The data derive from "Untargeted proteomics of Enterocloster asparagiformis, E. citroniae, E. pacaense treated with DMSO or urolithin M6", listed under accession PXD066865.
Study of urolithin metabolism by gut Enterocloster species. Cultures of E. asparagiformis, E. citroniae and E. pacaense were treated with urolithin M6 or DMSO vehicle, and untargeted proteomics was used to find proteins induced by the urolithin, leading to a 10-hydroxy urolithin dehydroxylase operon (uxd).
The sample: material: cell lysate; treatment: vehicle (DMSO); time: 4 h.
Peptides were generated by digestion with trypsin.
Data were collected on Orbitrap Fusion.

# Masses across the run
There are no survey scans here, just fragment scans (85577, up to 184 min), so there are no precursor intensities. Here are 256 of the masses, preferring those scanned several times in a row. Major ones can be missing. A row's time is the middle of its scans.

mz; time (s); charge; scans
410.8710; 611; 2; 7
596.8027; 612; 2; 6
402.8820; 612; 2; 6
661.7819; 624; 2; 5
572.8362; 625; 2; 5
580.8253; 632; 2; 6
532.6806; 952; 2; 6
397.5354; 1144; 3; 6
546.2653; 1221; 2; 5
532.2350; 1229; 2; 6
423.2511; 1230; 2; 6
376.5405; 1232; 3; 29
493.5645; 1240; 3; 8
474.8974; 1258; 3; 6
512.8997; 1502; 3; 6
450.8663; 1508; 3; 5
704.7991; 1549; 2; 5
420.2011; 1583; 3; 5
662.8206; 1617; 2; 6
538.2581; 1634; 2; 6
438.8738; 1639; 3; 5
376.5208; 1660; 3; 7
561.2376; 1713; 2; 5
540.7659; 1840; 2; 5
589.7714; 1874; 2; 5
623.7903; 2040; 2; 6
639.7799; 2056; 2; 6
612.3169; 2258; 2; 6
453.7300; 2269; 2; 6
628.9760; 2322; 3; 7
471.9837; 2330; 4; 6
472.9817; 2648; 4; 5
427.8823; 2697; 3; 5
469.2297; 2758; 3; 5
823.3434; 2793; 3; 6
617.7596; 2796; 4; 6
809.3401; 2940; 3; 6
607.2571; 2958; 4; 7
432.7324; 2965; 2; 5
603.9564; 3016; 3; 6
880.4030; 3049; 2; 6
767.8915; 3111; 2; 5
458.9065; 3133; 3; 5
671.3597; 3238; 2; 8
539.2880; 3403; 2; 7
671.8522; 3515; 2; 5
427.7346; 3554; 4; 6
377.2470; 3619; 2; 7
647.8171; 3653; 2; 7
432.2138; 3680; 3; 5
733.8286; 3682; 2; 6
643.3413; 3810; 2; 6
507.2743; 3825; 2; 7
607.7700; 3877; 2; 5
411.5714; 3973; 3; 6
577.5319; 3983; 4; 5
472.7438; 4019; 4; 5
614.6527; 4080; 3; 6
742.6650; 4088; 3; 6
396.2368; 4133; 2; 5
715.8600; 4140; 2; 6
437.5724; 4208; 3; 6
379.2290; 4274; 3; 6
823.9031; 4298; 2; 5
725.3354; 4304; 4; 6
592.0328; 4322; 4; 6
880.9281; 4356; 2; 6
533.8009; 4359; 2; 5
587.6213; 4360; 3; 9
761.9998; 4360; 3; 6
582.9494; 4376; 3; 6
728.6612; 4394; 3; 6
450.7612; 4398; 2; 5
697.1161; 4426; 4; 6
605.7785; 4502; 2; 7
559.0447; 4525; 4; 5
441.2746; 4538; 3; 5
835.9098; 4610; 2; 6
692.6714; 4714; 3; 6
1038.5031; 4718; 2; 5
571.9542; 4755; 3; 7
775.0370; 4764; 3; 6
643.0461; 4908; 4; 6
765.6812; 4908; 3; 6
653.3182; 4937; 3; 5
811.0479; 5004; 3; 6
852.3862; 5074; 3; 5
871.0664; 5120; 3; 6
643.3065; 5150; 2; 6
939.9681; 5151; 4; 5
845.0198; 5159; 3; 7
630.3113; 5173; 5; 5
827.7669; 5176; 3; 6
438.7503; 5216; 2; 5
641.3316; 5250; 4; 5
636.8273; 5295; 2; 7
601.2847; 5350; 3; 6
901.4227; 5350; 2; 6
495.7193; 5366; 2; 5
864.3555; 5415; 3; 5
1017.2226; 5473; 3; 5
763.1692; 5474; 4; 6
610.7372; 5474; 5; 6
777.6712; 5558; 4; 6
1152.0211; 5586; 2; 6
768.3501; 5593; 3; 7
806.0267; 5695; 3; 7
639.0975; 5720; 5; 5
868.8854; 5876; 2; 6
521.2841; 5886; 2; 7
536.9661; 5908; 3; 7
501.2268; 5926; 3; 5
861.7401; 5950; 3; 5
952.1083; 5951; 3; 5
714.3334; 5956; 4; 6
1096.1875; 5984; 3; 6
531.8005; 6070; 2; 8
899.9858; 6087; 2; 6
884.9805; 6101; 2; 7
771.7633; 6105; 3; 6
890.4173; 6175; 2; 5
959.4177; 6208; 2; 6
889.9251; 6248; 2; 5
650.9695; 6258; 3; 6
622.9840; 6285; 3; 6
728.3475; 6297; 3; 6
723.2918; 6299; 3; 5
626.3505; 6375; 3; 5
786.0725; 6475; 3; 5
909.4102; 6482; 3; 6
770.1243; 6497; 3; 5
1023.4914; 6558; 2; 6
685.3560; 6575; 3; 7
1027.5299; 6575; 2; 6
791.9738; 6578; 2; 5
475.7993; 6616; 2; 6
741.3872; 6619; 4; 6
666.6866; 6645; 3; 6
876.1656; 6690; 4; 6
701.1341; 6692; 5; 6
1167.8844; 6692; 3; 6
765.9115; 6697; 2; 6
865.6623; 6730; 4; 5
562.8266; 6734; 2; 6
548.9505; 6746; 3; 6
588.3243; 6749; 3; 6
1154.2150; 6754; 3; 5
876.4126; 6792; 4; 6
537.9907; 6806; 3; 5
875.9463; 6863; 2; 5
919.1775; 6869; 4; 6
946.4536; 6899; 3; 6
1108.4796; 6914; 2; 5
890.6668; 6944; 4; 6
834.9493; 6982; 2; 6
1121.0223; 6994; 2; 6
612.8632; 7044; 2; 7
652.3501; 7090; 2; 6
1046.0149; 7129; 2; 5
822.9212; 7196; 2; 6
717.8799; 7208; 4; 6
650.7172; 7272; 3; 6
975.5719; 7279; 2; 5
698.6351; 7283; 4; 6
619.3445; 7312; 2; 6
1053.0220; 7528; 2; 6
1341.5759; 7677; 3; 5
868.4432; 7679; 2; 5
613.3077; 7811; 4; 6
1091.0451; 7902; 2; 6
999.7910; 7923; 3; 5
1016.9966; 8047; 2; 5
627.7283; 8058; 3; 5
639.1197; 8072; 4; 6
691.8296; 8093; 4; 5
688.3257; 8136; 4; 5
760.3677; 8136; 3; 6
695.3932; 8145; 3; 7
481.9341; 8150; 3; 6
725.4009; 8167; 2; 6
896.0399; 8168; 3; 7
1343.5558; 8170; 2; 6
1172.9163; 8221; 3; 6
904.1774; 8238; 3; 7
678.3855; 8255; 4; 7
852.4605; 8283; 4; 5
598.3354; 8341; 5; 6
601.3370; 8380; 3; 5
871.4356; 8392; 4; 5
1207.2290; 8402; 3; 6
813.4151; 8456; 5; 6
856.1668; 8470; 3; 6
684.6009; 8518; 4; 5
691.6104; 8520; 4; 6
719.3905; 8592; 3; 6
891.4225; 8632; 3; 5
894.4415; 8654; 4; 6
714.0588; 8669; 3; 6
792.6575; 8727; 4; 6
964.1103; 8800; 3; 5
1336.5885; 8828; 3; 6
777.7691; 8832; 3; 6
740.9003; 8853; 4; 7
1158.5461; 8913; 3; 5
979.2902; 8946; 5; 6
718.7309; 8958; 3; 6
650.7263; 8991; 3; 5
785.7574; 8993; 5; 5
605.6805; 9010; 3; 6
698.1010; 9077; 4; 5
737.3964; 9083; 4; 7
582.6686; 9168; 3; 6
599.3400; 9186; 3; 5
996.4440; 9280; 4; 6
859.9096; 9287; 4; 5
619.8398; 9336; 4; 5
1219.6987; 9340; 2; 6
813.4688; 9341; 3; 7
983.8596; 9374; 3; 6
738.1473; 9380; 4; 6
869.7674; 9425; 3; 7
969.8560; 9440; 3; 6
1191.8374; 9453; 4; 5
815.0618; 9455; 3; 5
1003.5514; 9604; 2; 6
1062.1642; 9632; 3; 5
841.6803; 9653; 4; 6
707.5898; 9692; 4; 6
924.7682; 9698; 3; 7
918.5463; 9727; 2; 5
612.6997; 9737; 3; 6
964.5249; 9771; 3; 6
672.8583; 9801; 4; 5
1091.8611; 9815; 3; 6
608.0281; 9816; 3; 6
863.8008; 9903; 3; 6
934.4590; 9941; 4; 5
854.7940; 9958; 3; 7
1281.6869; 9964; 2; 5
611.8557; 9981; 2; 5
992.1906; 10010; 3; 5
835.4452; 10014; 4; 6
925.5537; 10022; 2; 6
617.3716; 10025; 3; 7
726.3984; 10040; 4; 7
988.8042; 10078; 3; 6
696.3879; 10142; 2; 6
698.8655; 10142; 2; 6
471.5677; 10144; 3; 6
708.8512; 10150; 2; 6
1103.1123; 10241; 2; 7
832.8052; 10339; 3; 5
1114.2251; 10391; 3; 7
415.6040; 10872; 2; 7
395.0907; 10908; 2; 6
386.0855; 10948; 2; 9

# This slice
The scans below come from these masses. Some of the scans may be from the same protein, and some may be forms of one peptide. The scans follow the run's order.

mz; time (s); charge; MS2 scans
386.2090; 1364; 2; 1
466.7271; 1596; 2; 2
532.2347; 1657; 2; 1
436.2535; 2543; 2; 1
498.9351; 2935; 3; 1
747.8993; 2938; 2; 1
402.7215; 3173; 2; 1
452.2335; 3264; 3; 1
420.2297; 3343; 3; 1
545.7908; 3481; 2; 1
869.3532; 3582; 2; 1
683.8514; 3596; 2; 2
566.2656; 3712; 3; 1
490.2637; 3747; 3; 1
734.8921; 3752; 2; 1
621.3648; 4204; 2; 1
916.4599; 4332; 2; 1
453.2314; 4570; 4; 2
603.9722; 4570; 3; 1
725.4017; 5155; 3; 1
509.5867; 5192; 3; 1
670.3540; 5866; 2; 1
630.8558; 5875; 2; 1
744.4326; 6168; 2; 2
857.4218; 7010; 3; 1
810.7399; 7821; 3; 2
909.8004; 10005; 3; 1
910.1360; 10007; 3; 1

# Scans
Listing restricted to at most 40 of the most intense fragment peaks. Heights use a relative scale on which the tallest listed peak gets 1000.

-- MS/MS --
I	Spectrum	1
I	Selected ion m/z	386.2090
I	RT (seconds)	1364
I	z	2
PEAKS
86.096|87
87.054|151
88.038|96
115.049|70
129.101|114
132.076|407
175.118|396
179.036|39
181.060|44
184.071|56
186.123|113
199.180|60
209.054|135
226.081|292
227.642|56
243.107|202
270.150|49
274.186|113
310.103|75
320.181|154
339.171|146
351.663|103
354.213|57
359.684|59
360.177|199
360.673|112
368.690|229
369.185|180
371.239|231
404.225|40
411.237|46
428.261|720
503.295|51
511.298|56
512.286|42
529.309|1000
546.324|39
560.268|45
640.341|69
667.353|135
Peptide matches:
1. NQTGPVR, near certain, 99%
From: Xanthine dehydrogenase subunit XdhA (xdhA, A0ABV1D4M5, Enterocloster hominis)
Peak identities: y5 at 529.309; y4 at 428.261; y1 at 175.118; b2-NH3 at 226.081; y3 at 371.239; b2 at 243.107; y6-H2O++ at 320.181; a1 at 87.054; y2 at 274.186; y6-NH3 at 640.341; y3-NH3 at 354.213; y5-H2O at 511.298; y4-NH3 at 411.237; y5-NH3 at 512.286

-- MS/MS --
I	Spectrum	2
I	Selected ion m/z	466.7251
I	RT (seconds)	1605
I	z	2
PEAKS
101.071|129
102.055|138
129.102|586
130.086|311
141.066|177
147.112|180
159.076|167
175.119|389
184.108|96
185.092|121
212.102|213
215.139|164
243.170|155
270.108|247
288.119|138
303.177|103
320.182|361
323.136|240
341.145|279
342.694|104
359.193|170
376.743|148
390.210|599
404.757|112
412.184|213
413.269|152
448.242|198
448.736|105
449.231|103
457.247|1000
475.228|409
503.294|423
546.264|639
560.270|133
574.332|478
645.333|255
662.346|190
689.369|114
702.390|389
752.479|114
Peptide matches:
1. GTEVAGAGDR, near certain, 99%
From: Cardiolipin synthase (cls, A0AA41FHS8, Enterocloster citroniae)
Peak identities: y6 at 546.264; y5 at 475.228; y1 at 175.119; y7 at 645.333; b3-H2O at 270.108; b2-H2O at 141.066; b2 at 159.076; E immonium at 102.055; b3 at 288.119

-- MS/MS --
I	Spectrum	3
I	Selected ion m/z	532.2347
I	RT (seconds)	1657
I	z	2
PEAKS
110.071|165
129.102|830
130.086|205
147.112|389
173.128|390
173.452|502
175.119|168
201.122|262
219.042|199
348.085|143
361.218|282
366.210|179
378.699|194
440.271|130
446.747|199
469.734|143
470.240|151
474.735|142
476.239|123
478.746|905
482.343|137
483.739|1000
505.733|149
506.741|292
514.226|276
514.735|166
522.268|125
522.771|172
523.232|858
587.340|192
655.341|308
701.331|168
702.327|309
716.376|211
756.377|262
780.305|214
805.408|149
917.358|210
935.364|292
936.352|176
Peptide matches:
1. C[+58.0055]GEEFRHK, very likely, 90%
From: Xanthine dehydrogenase subunit XdhA (xdhA, A0ABV1D4M5, Enterocloster hominis)
Peak identities: parent-H2O++ at 523.232; y1-H2O at 129.102; y1 at 147.112; y5 at 716.376; b7 at 917.358; y1-NH3 at 130.086; b2 at 219.042; y4 at 587.340; H immonium at 110.071; b3 at 348.085; y3 at 440.271

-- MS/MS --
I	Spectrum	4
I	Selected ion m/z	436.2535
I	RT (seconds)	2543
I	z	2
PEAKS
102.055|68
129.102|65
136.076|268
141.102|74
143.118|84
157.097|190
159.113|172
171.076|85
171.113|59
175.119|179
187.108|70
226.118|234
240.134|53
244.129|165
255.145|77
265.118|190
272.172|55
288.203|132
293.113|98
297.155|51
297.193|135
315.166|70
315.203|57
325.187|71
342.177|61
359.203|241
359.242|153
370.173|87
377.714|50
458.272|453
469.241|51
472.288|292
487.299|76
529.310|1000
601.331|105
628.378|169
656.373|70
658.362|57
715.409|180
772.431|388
Peptide matches:
1. VGSVAVSPR, near certain, 99%
From: Glutamine-dependent NAD(+) synthetase (nadE, A0ABV2FXY9, Enterocloster citroniae)
Peak identities: y5 at 529.310; y4 at 458.272; y8 at 772.431; y3 at 359.203; b3-H2O at 226.118; b2 at 157.097; y7 at 715.409; y1 at 175.119; int(SV-CO) at 159.113; y6 at 628.378; b3 at 244.129; int(VA-CO) at 143.118; y2-NH3 at 255.145; b4-H2O at 325.187; int(GSVA) at 315.166; int(SV) at 187.108; a2 at 129.102; y3-NH3 at 342.177; int(VA) at 171.113; y2 at 272.172; y8-H2O++ at 377.714

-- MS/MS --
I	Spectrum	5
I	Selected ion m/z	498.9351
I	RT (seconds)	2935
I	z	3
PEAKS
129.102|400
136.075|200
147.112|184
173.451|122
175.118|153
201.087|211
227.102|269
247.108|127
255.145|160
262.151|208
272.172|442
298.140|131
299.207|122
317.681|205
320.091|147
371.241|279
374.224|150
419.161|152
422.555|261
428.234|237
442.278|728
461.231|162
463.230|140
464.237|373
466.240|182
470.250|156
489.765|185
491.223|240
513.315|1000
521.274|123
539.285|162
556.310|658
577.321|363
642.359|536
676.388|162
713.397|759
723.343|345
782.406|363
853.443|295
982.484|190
Peptide matches:
1. KAVEQPEAEAAVPR, near certain, 99%
From: Diguanylate cyclase (GGDEF) domain protein (CLOSTASPAR_02743, C0D0F7, [Clostridium] asparagiforme)
Peak identities: y5 at 513.315; y7 at 713.397; y4 at 442.278; b5 at 556.310; y6 at 642.359; y2 at 272.172; b7 at 782.406; b8 at 853.443; y3 at 371.241; int(PE) at 227.102; int(EA) at 201.087; b9 at 982.484; b5-NH3 at 539.285; y2-NH3 at 255.145; y9++ at 470.250; y1 at 175.118; int(PEA) at 298.140; b3 at 299.207

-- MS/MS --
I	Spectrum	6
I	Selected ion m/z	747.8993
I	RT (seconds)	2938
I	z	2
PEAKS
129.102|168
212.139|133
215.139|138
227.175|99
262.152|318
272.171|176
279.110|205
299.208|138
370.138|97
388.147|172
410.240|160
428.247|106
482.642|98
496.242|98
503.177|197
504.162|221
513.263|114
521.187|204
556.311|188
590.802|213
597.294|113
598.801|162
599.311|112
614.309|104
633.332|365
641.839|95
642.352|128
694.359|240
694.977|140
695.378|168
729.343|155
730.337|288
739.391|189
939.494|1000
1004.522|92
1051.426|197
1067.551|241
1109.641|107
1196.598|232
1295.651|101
The same neutral mass as scan 5, at another charge and at about the same time. Recurring here: scan 5's b3, b5, y2 and y6.
Peptide matches:
1. KAVEQPEAEAAVPR, very likely, 90%
From: Diguanylate cyclase (GGDEF) domain protein (CLOSTASPAR_02743, C0D0F7, [Clostridium] asparagiforme)
Peak identities: y9 at 939.494; y10 at 1067.551; y11 at 1196.598; parent-NH3++ at 739.391; b5 at 556.311; y2 at 272.171; y7-H2O at 695.378; y11++ at 598.801; b4-H2O at 410.240; b3 at 299.208; y6 at 642.352; b4 at 428.247; y12 at 1295.651

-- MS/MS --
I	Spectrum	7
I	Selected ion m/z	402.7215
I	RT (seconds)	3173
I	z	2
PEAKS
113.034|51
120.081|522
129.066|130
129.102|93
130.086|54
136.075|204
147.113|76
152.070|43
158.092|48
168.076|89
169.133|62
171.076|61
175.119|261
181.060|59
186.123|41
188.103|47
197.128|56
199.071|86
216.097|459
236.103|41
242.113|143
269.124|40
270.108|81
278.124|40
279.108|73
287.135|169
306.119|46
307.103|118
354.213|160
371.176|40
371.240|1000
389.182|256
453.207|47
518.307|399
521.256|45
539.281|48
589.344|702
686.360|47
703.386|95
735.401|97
Peptide matches:
1. TNAFPVR, near certain, 99%
From: Extracellular solute-binding protein (ABID13_003159, A0A3E2VJP1, Enterocloster citroniae)
Peak identities: y3 at 371.240; y5 at 589.344; F immonium at 120.081; b2 at 216.097; y4 at 518.307; y1 at 175.119; b3 at 287.135; y3-NH3 at 354.213; y6 at 703.386; b2-NH3 at 199.071; b3-NH3 at 270.108; int(PV-CO) at 169.133; int(PV) at 197.128; y1-NH3 at 158.092; a2 at 188.103; y6-NH3 at 686.360; b3-H2O at 269.124

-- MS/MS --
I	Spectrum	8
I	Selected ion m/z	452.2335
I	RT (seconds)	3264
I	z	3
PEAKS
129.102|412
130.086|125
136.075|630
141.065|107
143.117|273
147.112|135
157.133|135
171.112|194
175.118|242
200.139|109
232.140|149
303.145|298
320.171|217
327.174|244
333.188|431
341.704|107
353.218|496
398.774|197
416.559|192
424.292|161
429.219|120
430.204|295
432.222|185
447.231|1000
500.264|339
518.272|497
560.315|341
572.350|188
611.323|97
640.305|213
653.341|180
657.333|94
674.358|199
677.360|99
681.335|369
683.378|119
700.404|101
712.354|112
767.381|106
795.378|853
Peptide matches:
1. YRPTYNLNTGR, near certain, 99%
From: Diguanylate cyclase (GGDEF) domain protein (CLOSTASPAR_02743, C0D0F7, [Clostridium] asparagiforme)
Peak identities: y4 at 447.231; b6 at 795.378; Y immonium at 136.075; b4 at 518.272; y3 at 333.188; b5 at 681.335; y5 at 560.315; b4-H2O at 500.264; b2-NH3 at 303.145; y4-NH3 at 430.204; y1 at 175.118; b2 at 320.171; y6 at 674.358; a5 at 653.341; y2 at 232.140; y4-H2O at 429.219; a6 at 767.381; y6-NH3 at 657.333

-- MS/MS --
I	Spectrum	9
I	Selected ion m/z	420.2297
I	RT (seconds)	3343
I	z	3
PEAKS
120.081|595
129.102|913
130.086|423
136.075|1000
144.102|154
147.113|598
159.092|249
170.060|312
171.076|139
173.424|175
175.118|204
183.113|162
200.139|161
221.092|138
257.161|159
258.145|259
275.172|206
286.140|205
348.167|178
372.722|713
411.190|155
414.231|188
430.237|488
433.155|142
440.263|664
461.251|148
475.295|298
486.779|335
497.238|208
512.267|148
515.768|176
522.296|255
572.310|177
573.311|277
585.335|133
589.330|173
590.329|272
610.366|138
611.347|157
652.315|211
Peptide matches:
1. QSALDARDLAAK, very likely, 90%
From: DegV family EDD domain-containing protein (ABID13_002600, A0A3E2VDD9, Enterocloster citroniae)
Peak identities: y1-H2O at 129.102; y7++ at 372.722; y1 at 147.113; y8++ at 430.237; y1-NH3 at 130.086; y9++ at 486.779; y10++ at 522.296; b5-H2O at 497.238; parent-H2O+++ at 414.231; y2-H2O at 200.139; b10-H2O++ at 512.267

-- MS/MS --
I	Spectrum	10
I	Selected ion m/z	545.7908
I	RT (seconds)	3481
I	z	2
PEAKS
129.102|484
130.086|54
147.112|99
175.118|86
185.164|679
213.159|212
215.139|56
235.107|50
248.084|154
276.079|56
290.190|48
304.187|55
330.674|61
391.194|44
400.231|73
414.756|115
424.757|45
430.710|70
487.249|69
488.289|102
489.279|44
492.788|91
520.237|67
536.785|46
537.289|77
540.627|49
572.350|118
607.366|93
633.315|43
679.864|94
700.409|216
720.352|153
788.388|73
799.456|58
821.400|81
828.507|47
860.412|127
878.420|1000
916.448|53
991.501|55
Peptide matches:
1. VIGTSLEESR, near certain, 98%
From: Diguanylate cyclase (GGDEF) domain protein (CLOSTASPAR_02743, C0D0F7, [Clostridium] asparagiforme)
Peak identities: y8 at 878.420; a2 at 185.164; b2 at 213.159; y6 at 720.352; y8-H2O at 860.412; y1 at 175.118; y7 at 821.400; y8-H2O++ at 430.710; y9-H2O++ at 487.249; y4 at 520.237; y9 at 991.501; b9 at 916.448; parent-H2O++ at 536.785; y3 at 391.194; y5 at 633.315

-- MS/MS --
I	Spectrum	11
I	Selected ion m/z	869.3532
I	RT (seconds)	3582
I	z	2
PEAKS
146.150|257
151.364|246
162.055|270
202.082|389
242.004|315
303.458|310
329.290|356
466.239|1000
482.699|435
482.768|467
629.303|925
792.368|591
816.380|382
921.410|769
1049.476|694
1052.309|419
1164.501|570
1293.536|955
Peptide matches:
1. SNNEEDQEYYYQR, near certain, 99%
From: Amidohydrolase (ABID13_004109, A0A3E2VQ88, Enterocloster citroniae)
Peak identities: y3 at 466.239; y9 at 1293.536; y4 at 629.303; y6 at 921.410; y7 at 1049.476; y5 at 792.368; y8 at 1164.501; b2 at 202.082

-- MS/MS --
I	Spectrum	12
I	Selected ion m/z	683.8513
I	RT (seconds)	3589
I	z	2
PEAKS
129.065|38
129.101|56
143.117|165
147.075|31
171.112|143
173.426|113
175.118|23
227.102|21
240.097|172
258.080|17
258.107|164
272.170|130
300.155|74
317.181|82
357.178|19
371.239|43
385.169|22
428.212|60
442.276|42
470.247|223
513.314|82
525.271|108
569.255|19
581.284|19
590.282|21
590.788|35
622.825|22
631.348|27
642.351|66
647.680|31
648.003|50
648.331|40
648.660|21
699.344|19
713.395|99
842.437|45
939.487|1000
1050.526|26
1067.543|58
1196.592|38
Compared with scan 5, the neutral mass is about 128.10 Da lighter. Shared peaks include that scan's y1, y2, y3, y4, y5, y6, y7 and y9++. Moved by the same mass: that scan's b3 to 171.112 (b2 here), b5 to 428.212 (b4 here).
Peptide matches:
1. AVEQPEAEAAVPR, near certain, 99%
From: Diguanylate cyclase (GGDEF) domain protein (CLOSTASPAR_02743, C0D0F7, [Clostridium] asparagiforme)
Peak identities: y9 at 939.487; y9++ at 470.247; int(EQ-H2O) at 240.097; a2 at 143.117; int(EQ) at 258.107; b2 at 171.112; y2 at 272.170; b5 at 525.271; y7 at 713.395; y5 at 513.314; b3 at 300.155; y6 at 642.351; b4 at 428.212; y10 at 1067.543; y8 at 842.437; y3 at 371.239; y4 at 442.276; y12++ at 648.331; y11 at 1196.592; y10-NH3 at 1050.526; y1 at 175.118; int(PE) at 227.102; y11-NH3++ at 590.282; int(VEQ) at 357.178; int(PEAEAA) at 569.255

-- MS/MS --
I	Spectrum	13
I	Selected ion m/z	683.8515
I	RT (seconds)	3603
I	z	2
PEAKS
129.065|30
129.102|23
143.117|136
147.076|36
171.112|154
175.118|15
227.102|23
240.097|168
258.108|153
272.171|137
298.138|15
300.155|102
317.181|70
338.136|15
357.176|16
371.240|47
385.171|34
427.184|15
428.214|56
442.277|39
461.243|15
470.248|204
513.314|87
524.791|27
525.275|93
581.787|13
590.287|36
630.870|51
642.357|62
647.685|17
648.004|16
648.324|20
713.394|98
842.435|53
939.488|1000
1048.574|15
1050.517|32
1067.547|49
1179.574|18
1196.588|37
Same precursor as scan 12 and at about the same time. Shared peaks include that scan's y5, y6, y7, y8, y9, y9++, y10 and y11.
Peptide matches:
1. AVEQPEAEAAVPR, near certain, 99%
From: Diguanylate cyclase (GGDEF) domain protein (CLOSTASPAR_02743, C0D0F7, [Clostridium] asparagiforme)
Peak identities: y9 at 939.488; y9++ at 470.248; int(EQ-H2O) at 240.097; b2 at 171.112; int(EQ) at 258.108; y2 at 272.171; a2 at 143.117; b3 at 300.155; y7 at 713.394; y5 at 513.314; y6 at 642.357; b4 at 428.214; y8 at 842.435; y10 at 1067.547; y3 at 371.240; y4 at 442.277; y11 at 1196.588; y11-NH3++ at 590.287; y10-NH3 at 1050.517; int(PE) at 227.102; int(VEQ) at 357.176; y1 at 175.118; int(PEAE) at 427.184; int(PEA) at 298.138; y9-H2O++ at 461.243

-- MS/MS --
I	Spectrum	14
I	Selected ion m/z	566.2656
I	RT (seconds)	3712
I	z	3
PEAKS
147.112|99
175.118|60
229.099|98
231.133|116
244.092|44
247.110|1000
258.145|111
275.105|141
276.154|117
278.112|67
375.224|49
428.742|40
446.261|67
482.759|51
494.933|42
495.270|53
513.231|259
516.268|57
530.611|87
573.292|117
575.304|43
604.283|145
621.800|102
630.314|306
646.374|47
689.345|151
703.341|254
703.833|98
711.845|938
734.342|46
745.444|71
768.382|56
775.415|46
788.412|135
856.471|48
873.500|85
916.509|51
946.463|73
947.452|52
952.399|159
Peptide matches:
1. C[+58.0055]IYNNDKVNEAVEK, very likely, 90%
From: Flavodoxin family protein (GPL26_02085, A0AA41FAQ6, Enterocloster citroniae)
Peak identities: a2 at 247.110; y12++ at 711.845; y11++ at 630.314; y6 at 689.345; b2 at 275.105; y7 at 788.412; y10++ at 573.292; y2 at 276.154; y2-H2O at 258.145; y11-NH3++ at 621.800; y1 at 147.112; y4 at 446.261; int(YN) at 278.112; y9++ at 516.268; y13++ at 768.382; y8 at 916.509; y3 at 375.224; int(NE) at 244.092; y5 at 575.304

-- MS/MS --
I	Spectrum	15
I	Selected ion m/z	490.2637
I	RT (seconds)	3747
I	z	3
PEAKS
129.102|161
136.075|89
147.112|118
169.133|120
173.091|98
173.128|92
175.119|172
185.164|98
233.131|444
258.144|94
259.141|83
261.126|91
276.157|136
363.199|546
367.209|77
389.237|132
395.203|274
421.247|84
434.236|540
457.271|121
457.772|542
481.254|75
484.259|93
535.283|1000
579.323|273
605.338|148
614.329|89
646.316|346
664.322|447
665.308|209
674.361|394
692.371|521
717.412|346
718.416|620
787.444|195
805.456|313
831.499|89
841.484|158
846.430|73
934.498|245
Peptide matches:
1. TGVHPISLETASTR, near certain, 99%
From: Xanthine dehydrogenase subunit XdhA (xdhA, A0ABV1D4M5, Enterocloster hominis)
Peak identities: y5 at 535.283; y3 at 363.199; y4 at 434.236; b7 at 692.371; y6 at 664.322; b7-H2O at 674.361; y6-H2O at 646.316; b8 at 805.456; b4 at 395.203; b9 at 934.498; b8-H2O at 787.444; y1 at 175.119; b6 at 605.338; int(TA) at 173.091; b3 at 258.144; parent-H2O+++ at 484.259; y2-NH3 at 259.141; a4 at 367.209; y8-H2O at 846.430

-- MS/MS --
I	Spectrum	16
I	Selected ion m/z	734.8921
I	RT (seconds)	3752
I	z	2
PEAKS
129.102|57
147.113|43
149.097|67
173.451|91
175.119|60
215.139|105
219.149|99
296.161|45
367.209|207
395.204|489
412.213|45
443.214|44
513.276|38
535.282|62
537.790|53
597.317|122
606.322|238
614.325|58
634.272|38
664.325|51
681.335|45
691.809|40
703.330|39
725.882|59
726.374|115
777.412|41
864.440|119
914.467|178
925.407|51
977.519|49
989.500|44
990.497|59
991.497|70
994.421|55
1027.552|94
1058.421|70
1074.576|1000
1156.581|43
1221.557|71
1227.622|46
Same neutral mass as scan 15, in a different charge state and at about the same time. Shared peaks include scan 15's b4, y1, y5 and y6.
Peptide matches:
1. TGVHPISLETASTR, near certain, 99%
From: Xanthine dehydrogenase subunit XdhA (xdhA, A0ABV1D4M5, Enterocloster hominis)
Peak identities: y10 at 1074.576; b4 at 395.204; y11++ at 606.322; a4 at 367.209; b12++ at 597.317; y8 at 864.440; parent-NH3++ at 726.374; y5 at 535.282; y1 at 175.119; parent-H2O++ at 725.882; y10++ at 537.790; y6 at 664.325; y9 at 977.519; y7 at 777.412

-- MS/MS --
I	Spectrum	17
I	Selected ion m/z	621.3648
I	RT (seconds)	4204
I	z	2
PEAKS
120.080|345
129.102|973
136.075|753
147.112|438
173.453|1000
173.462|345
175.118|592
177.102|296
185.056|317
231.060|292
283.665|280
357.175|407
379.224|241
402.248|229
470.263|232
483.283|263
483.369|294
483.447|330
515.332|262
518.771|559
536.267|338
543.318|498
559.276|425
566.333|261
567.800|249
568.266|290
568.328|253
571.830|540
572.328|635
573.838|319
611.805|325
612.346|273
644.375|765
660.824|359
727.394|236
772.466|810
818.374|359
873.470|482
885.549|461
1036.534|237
Peptide matches:
1. VGAELKEINIR, near certain, 99%
From: Glutamine-dependent NAD(+) synthetase (nadE, A0ABV2FXY9, Enterocloster citroniae)
Peak identities: a2 at 129.102; y6 at 772.466; y5 at 644.375; y10++ 13C at 572.328; y1 at 175.118; y10++ at 571.830; y9++ at 543.318; y7 at 885.549; b4 at 357.175; y4 at 515.332; b7 at 727.394; b5 at 470.263; y3 at 402.248

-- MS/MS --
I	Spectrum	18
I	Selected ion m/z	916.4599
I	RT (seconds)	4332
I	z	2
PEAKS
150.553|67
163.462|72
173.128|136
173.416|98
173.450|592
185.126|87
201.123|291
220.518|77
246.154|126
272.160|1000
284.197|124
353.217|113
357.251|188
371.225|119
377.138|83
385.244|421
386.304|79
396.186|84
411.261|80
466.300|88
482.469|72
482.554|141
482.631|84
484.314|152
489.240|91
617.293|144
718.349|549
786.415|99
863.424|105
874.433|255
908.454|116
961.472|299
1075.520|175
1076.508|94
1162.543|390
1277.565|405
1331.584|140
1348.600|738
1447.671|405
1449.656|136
Peptide matches:
1. SIAIVADSNSGVTQNEAR, near certain, 99%
From: DegV family EDD domain-containing protein (ABID13_002600, A0A3E2VDD9, Enterocloster citroniae)
Peak identities: b3 at 272.160; y13 at 1348.600; y6 at 718.349; b4 at 385.244; y12 at 1277.565; y14 at 1447.671; y11 at 1162.543; y9 at 961.472; b2 at 201.123; y8 at 874.433; a4 at 357.251; y10 at 1075.520; b5 at 484.314; y5 at 617.293; y13-NH3 at 1331.584; a2 at 173.128; y2 at 246.154; int(AIV) at 284.197; y4 at 489.240; b5-H2O at 466.300; int(IA) at 185.126

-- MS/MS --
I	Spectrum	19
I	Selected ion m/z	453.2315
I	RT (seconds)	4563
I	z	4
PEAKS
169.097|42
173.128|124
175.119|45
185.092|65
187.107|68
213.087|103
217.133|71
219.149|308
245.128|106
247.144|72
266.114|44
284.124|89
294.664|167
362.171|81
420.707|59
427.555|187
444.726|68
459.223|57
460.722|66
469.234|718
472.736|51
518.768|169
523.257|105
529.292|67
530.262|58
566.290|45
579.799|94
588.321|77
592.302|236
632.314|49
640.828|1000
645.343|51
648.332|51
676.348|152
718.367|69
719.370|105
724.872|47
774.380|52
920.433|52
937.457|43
Peptide matches:
1. FVDPAPFVPHDERQR, near certain, 99%
From: Glutamine-dependent NAD(+) synthetase (nadE, A0ABV2FXY9, Enterocloster citroniae)
Peak identities: y10++ at 640.828; y7++ at 469.234; a2 at 219.149; y9++ at 592.302; y10+++ at 427.555; y8++ at 518.768; y4++ at 294.664; y11++ at 676.348; int(PF) at 245.128; int(DP) at 213.087; int(DPA) at 284.124; b3 at 362.171; y4 at 588.321; b2 at 247.144; int(PF-CO) at 217.133; y7-NH3++ at 460.722; int(DP-CO) at 185.092; y6++ at 420.707; b5 at 530.262; b4 at 459.223; b7 at 774.380; y7-NH3 at 920.433; y10-NH3++ at 632.314; y12++ at 724.872; y1 at 175.119; y7 at 937.457; int(PA) at 169.097

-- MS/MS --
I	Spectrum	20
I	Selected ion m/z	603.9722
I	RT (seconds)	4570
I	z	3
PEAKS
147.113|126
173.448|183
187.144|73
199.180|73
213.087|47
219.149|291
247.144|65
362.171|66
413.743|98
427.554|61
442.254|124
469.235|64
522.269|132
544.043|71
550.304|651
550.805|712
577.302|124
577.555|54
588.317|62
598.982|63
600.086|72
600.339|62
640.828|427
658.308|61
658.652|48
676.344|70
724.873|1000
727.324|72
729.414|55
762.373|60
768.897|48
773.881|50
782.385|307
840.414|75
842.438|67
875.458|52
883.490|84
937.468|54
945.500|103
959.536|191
Same neutral mass as scan 19, in a different charge state and at about the same time. The peaks in common include scan 19's b2, b3, y4, y7, y7++, y10++, y11++ and y12++.
Peptide matches:
1. FVDPAPFVPHDERQR, near certain, 99%
From: Glutamine-dependent NAD(+) synthetase (nadE, A0ABV2FXY9, Enterocloster citroniae)
Peak identities: y12++ at 724.873; y10++ at 640.828; y13++ at 782.385; a2 at 219.149; y3-NH3 at 442.254; y6 at 840.414; y11++ at 676.344; b3 at 362.171; b2 at 247.144; y7++ at 469.235; y4 at 588.317; y7 at 937.468; y13-NH3++ at 773.881; int(DP) at 213.087

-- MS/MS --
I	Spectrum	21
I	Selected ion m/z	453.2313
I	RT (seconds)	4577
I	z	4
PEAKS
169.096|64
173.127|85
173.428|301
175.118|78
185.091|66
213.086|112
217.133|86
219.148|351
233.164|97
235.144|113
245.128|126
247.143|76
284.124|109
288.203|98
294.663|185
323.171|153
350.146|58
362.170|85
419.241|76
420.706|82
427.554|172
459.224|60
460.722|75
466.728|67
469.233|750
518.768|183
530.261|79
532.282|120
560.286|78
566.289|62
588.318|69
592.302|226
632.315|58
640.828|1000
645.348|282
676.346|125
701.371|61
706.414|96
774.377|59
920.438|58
The same precursor as scan 19 and at about the same time. Shared peaks include scan 19's y4++, y6++, y7++, y8++, y9++, y10++, y10+++ and y11++.
Peptide matches:
1. FVDPAPFVPHDERQR, near certain, 99%
From: Glutamine-dependent NAD(+) synthetase (nadE, A0ABV2FXY9, Enterocloster citroniae)
Peak identities: y10++ at 640.828; y7++ at 469.233; a2 at 219.148; y9++ at 592.302; y4++ at 294.663; y8++ at 518.768; y10+++ at 427.554; int(PF) at 245.128; y11++ at 676.346; int(DP) at 213.086; int(DPA) at 284.124; int(PF-CO) at 217.133; b3 at 362.170; y6++ at 420.706; b5 at 530.261; y1 at 175.118; b2 at 247.143; y7-NH3++ at 460.722; y4 at 588.318; int(DP-CO) at 185.091; int(PA) at 169.096; b4 at 459.224; b7 at 774.377; int(PHD) at 350.146; y7-NH3 at 920.438; y10-NH3++ at 632.315

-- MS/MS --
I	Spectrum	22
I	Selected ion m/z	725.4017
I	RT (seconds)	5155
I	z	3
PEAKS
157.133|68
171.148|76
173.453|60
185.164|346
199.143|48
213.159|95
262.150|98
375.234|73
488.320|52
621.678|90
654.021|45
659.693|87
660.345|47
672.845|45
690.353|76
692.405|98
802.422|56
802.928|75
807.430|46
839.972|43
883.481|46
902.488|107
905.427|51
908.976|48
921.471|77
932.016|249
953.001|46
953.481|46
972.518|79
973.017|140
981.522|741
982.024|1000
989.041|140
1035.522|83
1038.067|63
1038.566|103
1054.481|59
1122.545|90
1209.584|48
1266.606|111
Peptide matches:
1. VIGTSLEESRLTIEEEKLK, very likely, 90%
From: Diguanylate cyclase (GGDEF) domain protein (CLOSTASPAR_02743, C0D0F7, [Clostridium] asparagiforme)
Peak identities: y17++ 13C at 982.024; y17++ at 981.522; a2 at 185.164; y17-NH3++ at 973.017; y15++ at 902.488; y18++ 13C at 1038.566; b2 at 213.159; y8-NH3 at 972.518; y13++ 13C at 802.928; y18++ at 1038.067; y13++ at 802.422; y16++ at 953.001
Likely also present: ALGSSNNDGFIISR (2+, m/z 725.87): y2 at 262.150; y3 at 375.234; y4 at 488.320; y6 at 692.405; y7 at 807.430; y8 at 921.471; y9 at 1035.522; y10 at 1122.545; y11 at 1209.584; y12 at 1266.606

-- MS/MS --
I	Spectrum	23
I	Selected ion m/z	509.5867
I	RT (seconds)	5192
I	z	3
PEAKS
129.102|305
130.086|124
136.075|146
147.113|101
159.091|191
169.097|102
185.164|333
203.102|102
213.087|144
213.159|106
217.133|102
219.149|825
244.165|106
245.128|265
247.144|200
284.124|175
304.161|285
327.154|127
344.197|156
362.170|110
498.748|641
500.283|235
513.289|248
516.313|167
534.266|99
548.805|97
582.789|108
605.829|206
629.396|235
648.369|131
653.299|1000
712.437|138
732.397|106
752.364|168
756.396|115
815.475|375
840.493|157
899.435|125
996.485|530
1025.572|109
Peptide matches:
1. FVDPAPFVPHDER picked at isotope +1, near certain, 99%
From: Glutamine-dependent NAD(+) synthetase (nadE, A0ABV2FXY9, Enterocloster citroniae)
Peak identities: y5 at 653.299; a2 at 219.149; y8++ at 498.748; y8 at 996.485; y2 at 304.161; int(PF) at 245.128; b2 at 247.144; int(DPA) at 284.124; y6 at 752.364; int(PFV) at 344.197; int(DP) at 213.087; y5++ at 327.154; y7 at 899.435; b3 at 362.170; y10++ at 582.789; int(PA) at 169.097; int(PF-CO) at 217.133; y9++ at 534.266

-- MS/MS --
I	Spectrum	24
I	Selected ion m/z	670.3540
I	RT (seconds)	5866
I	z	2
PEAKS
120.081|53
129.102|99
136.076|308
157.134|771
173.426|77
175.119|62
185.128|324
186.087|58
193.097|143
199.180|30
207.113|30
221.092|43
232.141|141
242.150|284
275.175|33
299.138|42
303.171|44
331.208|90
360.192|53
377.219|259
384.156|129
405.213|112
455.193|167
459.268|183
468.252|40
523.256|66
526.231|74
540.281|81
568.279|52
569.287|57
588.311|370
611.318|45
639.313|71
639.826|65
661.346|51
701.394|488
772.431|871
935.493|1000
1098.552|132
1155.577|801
Peptide matches:
1. AIGYYALEQVGR, near certain, 99%
From: Diguanylate cyclase (GGDEF) domain protein (CLOSTASPAR_02743, C0D0F7, [Clostridium] asparagiforme)
Peak identities: y8 at 935.493; y7 at 772.431; y10 at 1155.577; a2 at 157.134; y6 at 701.394; y5 at 588.311; b2 at 185.128; Y immonium at 136.076; b3 at 242.150; a4 at 377.219; y4 at 459.268; int(GYYA) at 455.193; int(GY-CO) at 193.097; y2 at 232.141; y9 at 1098.552; int(GYY) at 384.156; b4 at 405.213; y3 at 331.208; a5 at 540.281; b6 at 639.313; y1 at 175.119; y10-H2O++ at 569.287; b5 at 568.279; parent-H2O++ at 661.346; a6 at 611.318; int(GY) at 221.092; y8++ at 468.252

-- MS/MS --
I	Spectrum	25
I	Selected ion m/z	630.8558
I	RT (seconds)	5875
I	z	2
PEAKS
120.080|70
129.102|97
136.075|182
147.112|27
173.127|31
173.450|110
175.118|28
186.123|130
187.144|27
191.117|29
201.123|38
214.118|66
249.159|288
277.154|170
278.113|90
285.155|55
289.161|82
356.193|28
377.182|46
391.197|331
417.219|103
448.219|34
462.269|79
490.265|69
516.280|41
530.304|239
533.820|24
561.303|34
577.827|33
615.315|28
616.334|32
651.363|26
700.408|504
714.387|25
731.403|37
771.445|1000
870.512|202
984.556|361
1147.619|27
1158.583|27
Peptide matches:
1. LYNVAAVIQGGR, near certain, 99%
From: Glutamine-dependent NAD(+) synthetase (nadE, A0ABV2FXY9, Enterocloster citroniae)
Peak identities: y8 at 771.445; y7 at 700.408; y10 at 984.556; b3 at 391.197; a2 at 249.159; y5 at 530.304; y9 at 870.512; Y immonium at 136.075; b2 at 277.154; int(NV-CO) at 186.123; y4 at 417.219; int(YN) at 278.113; y3 at 289.161; a4 at 462.269; b4 at 490.265; int(NV) at 214.118; int(NVA) at 285.155; int(YNV) at 377.182; b7 at 731.403; int(YNVA) at 448.219; b5 at 561.303; y1 at 175.118; int(NVAA) at 356.193; b6-NH3 at 615.315; y11 at 1147.619; b7-NH3 at 714.387

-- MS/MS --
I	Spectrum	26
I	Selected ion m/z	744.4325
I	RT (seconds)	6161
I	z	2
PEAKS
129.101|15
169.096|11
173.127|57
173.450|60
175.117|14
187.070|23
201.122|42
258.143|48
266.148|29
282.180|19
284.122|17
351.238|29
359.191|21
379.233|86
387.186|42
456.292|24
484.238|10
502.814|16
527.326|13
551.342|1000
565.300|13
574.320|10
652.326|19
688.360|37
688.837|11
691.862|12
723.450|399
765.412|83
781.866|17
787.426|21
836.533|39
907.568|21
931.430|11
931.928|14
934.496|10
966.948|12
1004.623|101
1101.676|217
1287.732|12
Peptide matches:
1. SLGEPPAIPVAPAIR, near certain, 99%
From: Xanthine dehydrogenase subunit XdhA (xdhA, A0ABV1D4M5, Enterocloster hominis)
Peak identities: y11++ at 551.342; y7 at 723.450; y11 at 1101.676; y10 at 1004.623; int(PPAI) at 379.233; b8 at 765.412; a2 at 173.127; b3 at 258.143; b2 at 201.122; b4 at 387.186; y8 at 836.533; int(PPA) at 266.148; y4 at 456.292; int(GE) at 187.070; a4 at 359.191; y9 at 907.568; int(PAI) at 282.180; b7 at 652.326; int(GEP) at 284.122; y10++ at 502.814; y1 at 175.117; y5 at 527.326; y13 at 1287.732; int(PA) at 169.096; b5 at 484.238

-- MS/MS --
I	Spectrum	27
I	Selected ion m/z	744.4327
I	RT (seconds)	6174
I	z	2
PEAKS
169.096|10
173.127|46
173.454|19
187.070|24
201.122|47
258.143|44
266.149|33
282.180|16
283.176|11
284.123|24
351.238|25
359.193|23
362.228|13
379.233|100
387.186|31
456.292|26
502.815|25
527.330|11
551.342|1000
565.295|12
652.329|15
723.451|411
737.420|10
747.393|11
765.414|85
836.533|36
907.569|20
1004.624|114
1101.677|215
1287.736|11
The same precursor as scan 26 and at about the same time. Recurring here: scan 26's y7, y8, y9, y10, y10++, y11, y11++ and y13.
Peptide matches:
1. SLGEPPAIPVAPAIR, near certain, 99%
From: Xanthine dehydrogenase subunit XdhA (xdhA, A0ABV1D4M5, Enterocloster hominis)
Peak identities: y11++ at 551.342; y7 at 723.451; y11 at 1101.677; y10 at 1004.624; int(PPAI) at 379.233; b8 at 765.414; b2 at 201.122; a2 at 173.127; b3 at 258.143; y8 at 836.533; int(PPA) at 266.149; b4 at 387.186; y4 at 456.292; y10++ at 502.815; int(GEP) at 284.123; int(GE) at 187.070; a4 at 359.193; y9 at 907.569; int(PAI) at 282.180; b7 at 652.329; y7++ at 362.228; y5 at 527.330; y13 at 1287.736; int(PA) at 169.096; a8 at 737.420

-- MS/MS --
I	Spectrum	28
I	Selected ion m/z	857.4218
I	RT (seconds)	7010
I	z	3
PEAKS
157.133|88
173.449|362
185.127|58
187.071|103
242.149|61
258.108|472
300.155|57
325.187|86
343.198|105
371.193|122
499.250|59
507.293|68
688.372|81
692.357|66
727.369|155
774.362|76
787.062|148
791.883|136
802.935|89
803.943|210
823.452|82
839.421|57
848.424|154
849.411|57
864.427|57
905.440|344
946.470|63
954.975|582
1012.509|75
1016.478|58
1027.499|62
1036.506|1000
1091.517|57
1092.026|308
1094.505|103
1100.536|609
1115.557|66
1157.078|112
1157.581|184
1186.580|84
Peptide matches:
1. ADALQYVNLEGDRTWTTENFVK, very likely, 90%
From: Extracellular solute-binding protein (ABID13_003159, A0A3E2VJP1, Enterocloster citroniae)
Peak identities: y17++ at 1036.506; y18++ at 1100.536; y16++ at 954.975; b3 at 258.108; y15++ at 905.440; y18-NH3++ at 1092.026; y19++ 13C at 1157.581; y14++ at 848.424; y13++ at 791.883; b4 at 371.193; y19++ at 1157.078; a4 at 343.198; b2 at 187.071; int(AL-CO) at 157.133; y4 at 507.293; y16-NH3++ at 946.470; y17-H2O++ at 1027.499; int(LQ) at 242.149; b5 at 499.250; int(AL) at 185.127; int(DAL) at 300.155; y14-H2O++ at 839.421

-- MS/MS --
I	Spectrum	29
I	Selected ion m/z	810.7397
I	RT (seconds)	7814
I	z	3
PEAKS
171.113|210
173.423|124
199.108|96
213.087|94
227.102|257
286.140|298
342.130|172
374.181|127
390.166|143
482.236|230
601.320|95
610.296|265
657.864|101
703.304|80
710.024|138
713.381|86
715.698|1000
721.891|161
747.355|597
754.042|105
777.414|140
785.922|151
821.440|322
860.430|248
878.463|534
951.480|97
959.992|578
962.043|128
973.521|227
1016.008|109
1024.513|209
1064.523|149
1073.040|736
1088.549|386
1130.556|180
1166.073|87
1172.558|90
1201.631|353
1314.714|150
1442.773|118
Peptide matches:
1. VADPEYNAQQIIDLIHQGYSR, near certain, 99%
From: Glutamine-dependent NAD(+) synthetase (nadE, A0ABV2FXY9, Enterocloster citroniae)
Peak identities: y18+++ at 715.698; y18++ at 1073.040; y6 at 747.355; y16++ at 959.992; y15++ at 878.463; y9 at 1088.549; y10 at 1201.631; y14++ at 821.440; b3 at 286.140; y5 at 610.296; int(PE) at 227.102; y7 at 860.430; y4 at 482.236; y8 at 973.521; b2 at 171.113; y17++ at 1024.513; y19++ at 1130.556; int(DPE) at 342.130; y12++ at 721.891; y13++ at 785.922; y11 at 1314.714; y18-NH3++ at 1064.523; int(PEY) at 390.166; y13-NH3++ at 777.414; y6++ at 374.181; y12 at 1442.773; y17-NH3++ at 1016.008; y19+++ at 754.042; y11++ at 657.864; y16-NH3++ at 951.480; int(PE-CO) at 199.108; y10++ at 601.320; int(DP) at 213.087; y20++ at 1166.073; y12-NH3++ at 713.381; int(PEYNAQ) at 703.304

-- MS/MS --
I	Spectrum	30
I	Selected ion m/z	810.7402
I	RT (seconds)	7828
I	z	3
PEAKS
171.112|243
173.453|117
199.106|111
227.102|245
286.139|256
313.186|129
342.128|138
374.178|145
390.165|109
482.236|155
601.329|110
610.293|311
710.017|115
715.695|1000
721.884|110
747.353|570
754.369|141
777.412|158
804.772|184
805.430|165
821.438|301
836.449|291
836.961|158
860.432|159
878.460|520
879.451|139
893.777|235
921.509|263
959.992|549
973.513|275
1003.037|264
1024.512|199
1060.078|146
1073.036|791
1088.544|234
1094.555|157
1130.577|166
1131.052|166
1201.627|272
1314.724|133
Same precursor as scan 29 and at about the same time. The peaks in common include scan 29's y11, y12++, y14++, y15++, y16++, y17++, y18++ and y18+++.
Peptide matches:
1. VADPEYNAQQIIDLIHQGYSR, near certain, 99%
From: Glutamine-dependent NAD(+) synthetase (nadE, A0ABV2FXY9, Enterocloster citroniae)
Peak identities: y18+++ at 715.695; y18++ at 1073.036; y6 at 747.353; y16++ at 959.992; y15++ at 878.460; y5 at 610.293; y14++ at 821.438; y8 at 973.513; y10 at 1201.627; b3 at 286.139; int(PE) at 227.102; b2 at 171.112; y9 at 1088.544; y17++ at 1024.512; y7 at 860.432; y13-NH3++ at 777.412; y4 at 482.236; y6++ at 374.178; int(DPE) at 342.128; y11 at 1314.724; int(PE-CO) at 199.106; y12++ at 721.884; int(PEY) at 390.165

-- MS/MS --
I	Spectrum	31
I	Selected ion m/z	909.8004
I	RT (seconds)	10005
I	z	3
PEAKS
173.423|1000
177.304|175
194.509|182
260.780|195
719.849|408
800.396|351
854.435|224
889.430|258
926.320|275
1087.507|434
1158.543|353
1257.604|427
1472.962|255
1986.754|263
Peptide matches:
1. VIVSGGAPELFDVSVVADTAFYSLDR, toss-up, 60%
From: Xanthine dehydrogenase subunit XdhA (xdhA, A0ABV1D4M5, Enterocloster hominis), if the peptide is right
Peak identities: y9 at 1087.507; y11 at 1257.604; y10 at 1158.543; y6 at 800.396

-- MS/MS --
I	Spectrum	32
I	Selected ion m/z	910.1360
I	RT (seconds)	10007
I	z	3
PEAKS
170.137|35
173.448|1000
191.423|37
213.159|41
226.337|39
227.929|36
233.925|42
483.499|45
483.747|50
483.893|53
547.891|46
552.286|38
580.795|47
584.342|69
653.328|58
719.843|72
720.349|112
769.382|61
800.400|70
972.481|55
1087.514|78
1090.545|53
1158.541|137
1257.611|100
Peptide matches:
1. VIVSGGAPELFDVSVVADTAFYSLDR picked at isotope +1, very likely, 90%
From: Xanthine dehydrogenase subunit XdhA (xdhA, A0ABV1D4M5, Enterocloster hominis)
Peak identities: y10 at 1158.541; y11 at 1257.611; y9 at 1087.514; y6 at 800.400; b7 at 584.342; y5 at 653.328; y8 at 972.481; b2 at 213.159

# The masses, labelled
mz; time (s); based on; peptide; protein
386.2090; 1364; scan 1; NQTGPVR; xdhA
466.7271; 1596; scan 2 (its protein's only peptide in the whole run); GTEVAGAGDR; cls (rests on one peptide)
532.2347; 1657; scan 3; C[+58.0055]GEEFRHK; xdhA
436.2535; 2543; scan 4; VGSVAVSPR; nadE
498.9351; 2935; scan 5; KAVEQPEAEAAVPR; Diguanylate cyclase (GGDEF) domain protein (C0D0F7)
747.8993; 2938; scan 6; KAVEQPEAEAAVPR; Diguanylate cyclase (GGDEF) domain protein (C0D0F7)
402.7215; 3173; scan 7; TNAFPVR; Extracellular solute-binding protein (A0A3E2VJP1)
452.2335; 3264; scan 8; YRPTYNLNTGR; Diguanylate cyclase (GGDEF) domain protein (C0D0F7)
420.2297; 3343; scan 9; QSALDARDLAAK; DegV family EDD domain-containing protein (A0A3E2VDD9)
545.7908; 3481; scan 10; VIGTSLEESR; Diguanylate cyclase (GGDEF) domain protein (C0D0F7)
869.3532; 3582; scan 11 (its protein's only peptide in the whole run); SNNEEDQEYYYQR; Amidohydrolase (A0A3E2VQ88) (rests on one peptide)
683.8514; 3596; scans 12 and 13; AVEQPEAEAAVPR; Diguanylate cyclase (GGDEF) domain protein (C0D0F7)
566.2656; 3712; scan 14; C[+58.0055]IYNNDKVNEAVEK; Flavodoxin family protein (A0AA41FAQ6)
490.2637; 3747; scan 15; TGVHPISLETASTR; xdhA
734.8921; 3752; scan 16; TGVHPISLETASTR; xdhA
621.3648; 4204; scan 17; VGAELKEINIR; nadE
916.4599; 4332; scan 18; SIAIVADSNSGVTQNEAR; DegV family EDD domain-containing protein (A0A3E2VDD9)
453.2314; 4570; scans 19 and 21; FVDPAPFVPHDERQR; nadE
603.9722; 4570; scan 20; FVDPAPFVPHDERQR; nadE
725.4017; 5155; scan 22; VIGTSLEESRLTIEEEKLK; Diguanylate cyclase (GGDEF) domain protein (C0D0F7)
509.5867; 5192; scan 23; FVDPAPFVPHDER picked at isotope +1; nadE
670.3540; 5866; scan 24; AIGYYALEQVGR; Diguanylate cyclase (GGDEF) domain protein (C0D0F7)
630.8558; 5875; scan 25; LYNVAAVIQGGR; nadE
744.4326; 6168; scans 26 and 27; SLGEPPAIPVAPAIR; xdhA
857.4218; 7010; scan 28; ADALQYVNLEGDRTWTTENFVK; Extracellular solute-binding protein (A0A3E2VJP1)
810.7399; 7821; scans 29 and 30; VADPEYNAQQIIDLIHQGYSR; nadE
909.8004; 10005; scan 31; VIVSGGAPELFDVSVVADTAFYSLDR (uncertain); xdhA, if the peptide is right
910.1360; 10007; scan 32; VIVSGGAPELFDVSVVADTAFYSLDR picked at isotope +1; xdhA

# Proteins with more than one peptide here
- Scans 1, 3, 15, 16, 26, 27 and 32: 5 peptides of Xanthine dehydrogenase subunit XdhA (xdhA, A0ABV1D4M5, Enterocloster hominis). These scans cover residues 449-455, 467-480, 554-561, 617-642 and 763-777 of its 808 residues. Scan 31 may belong here too.
- Scans 4, 17, 19, 20, 21, 23, 25, 29 and 30: 6 peptides of Glutamine-dependent NAD(+) synthetase (nadE, A0ABV2FXY9, Enterocloster citroniae). These scans cover residues 17-37, 97-108, 328-342, 425-435 and 629-637 of its 659 residues.
- Scans 5, 6, 8, 10, 12, 13, 22 and 24: 6 peptides of Diguanylate cyclase (GGDEF) domain protein (CLOSTASPAR_02743, C0D0F7, [Clostridium] asparagiforme). These scans cover residues 57-70, 250-260, 295-306 and 479-497 of its 500 residues.
- Scans 7 and 28: 2 peptides of Extracellular solute-binding protein (ABID13_003159, A0A3E2VJP1, Enterocloster citroniae). These scans cover residues 184-205 and 371-377 of its 444 residues.
- Scans 9 and 18: 2 peptides of DegV family EDD domain-containing protein (ABID13_002600, A0A3E2VDD9, Enterocloster citroniae). These scans cover residues 2-19 and 123-134 of its 289 residues.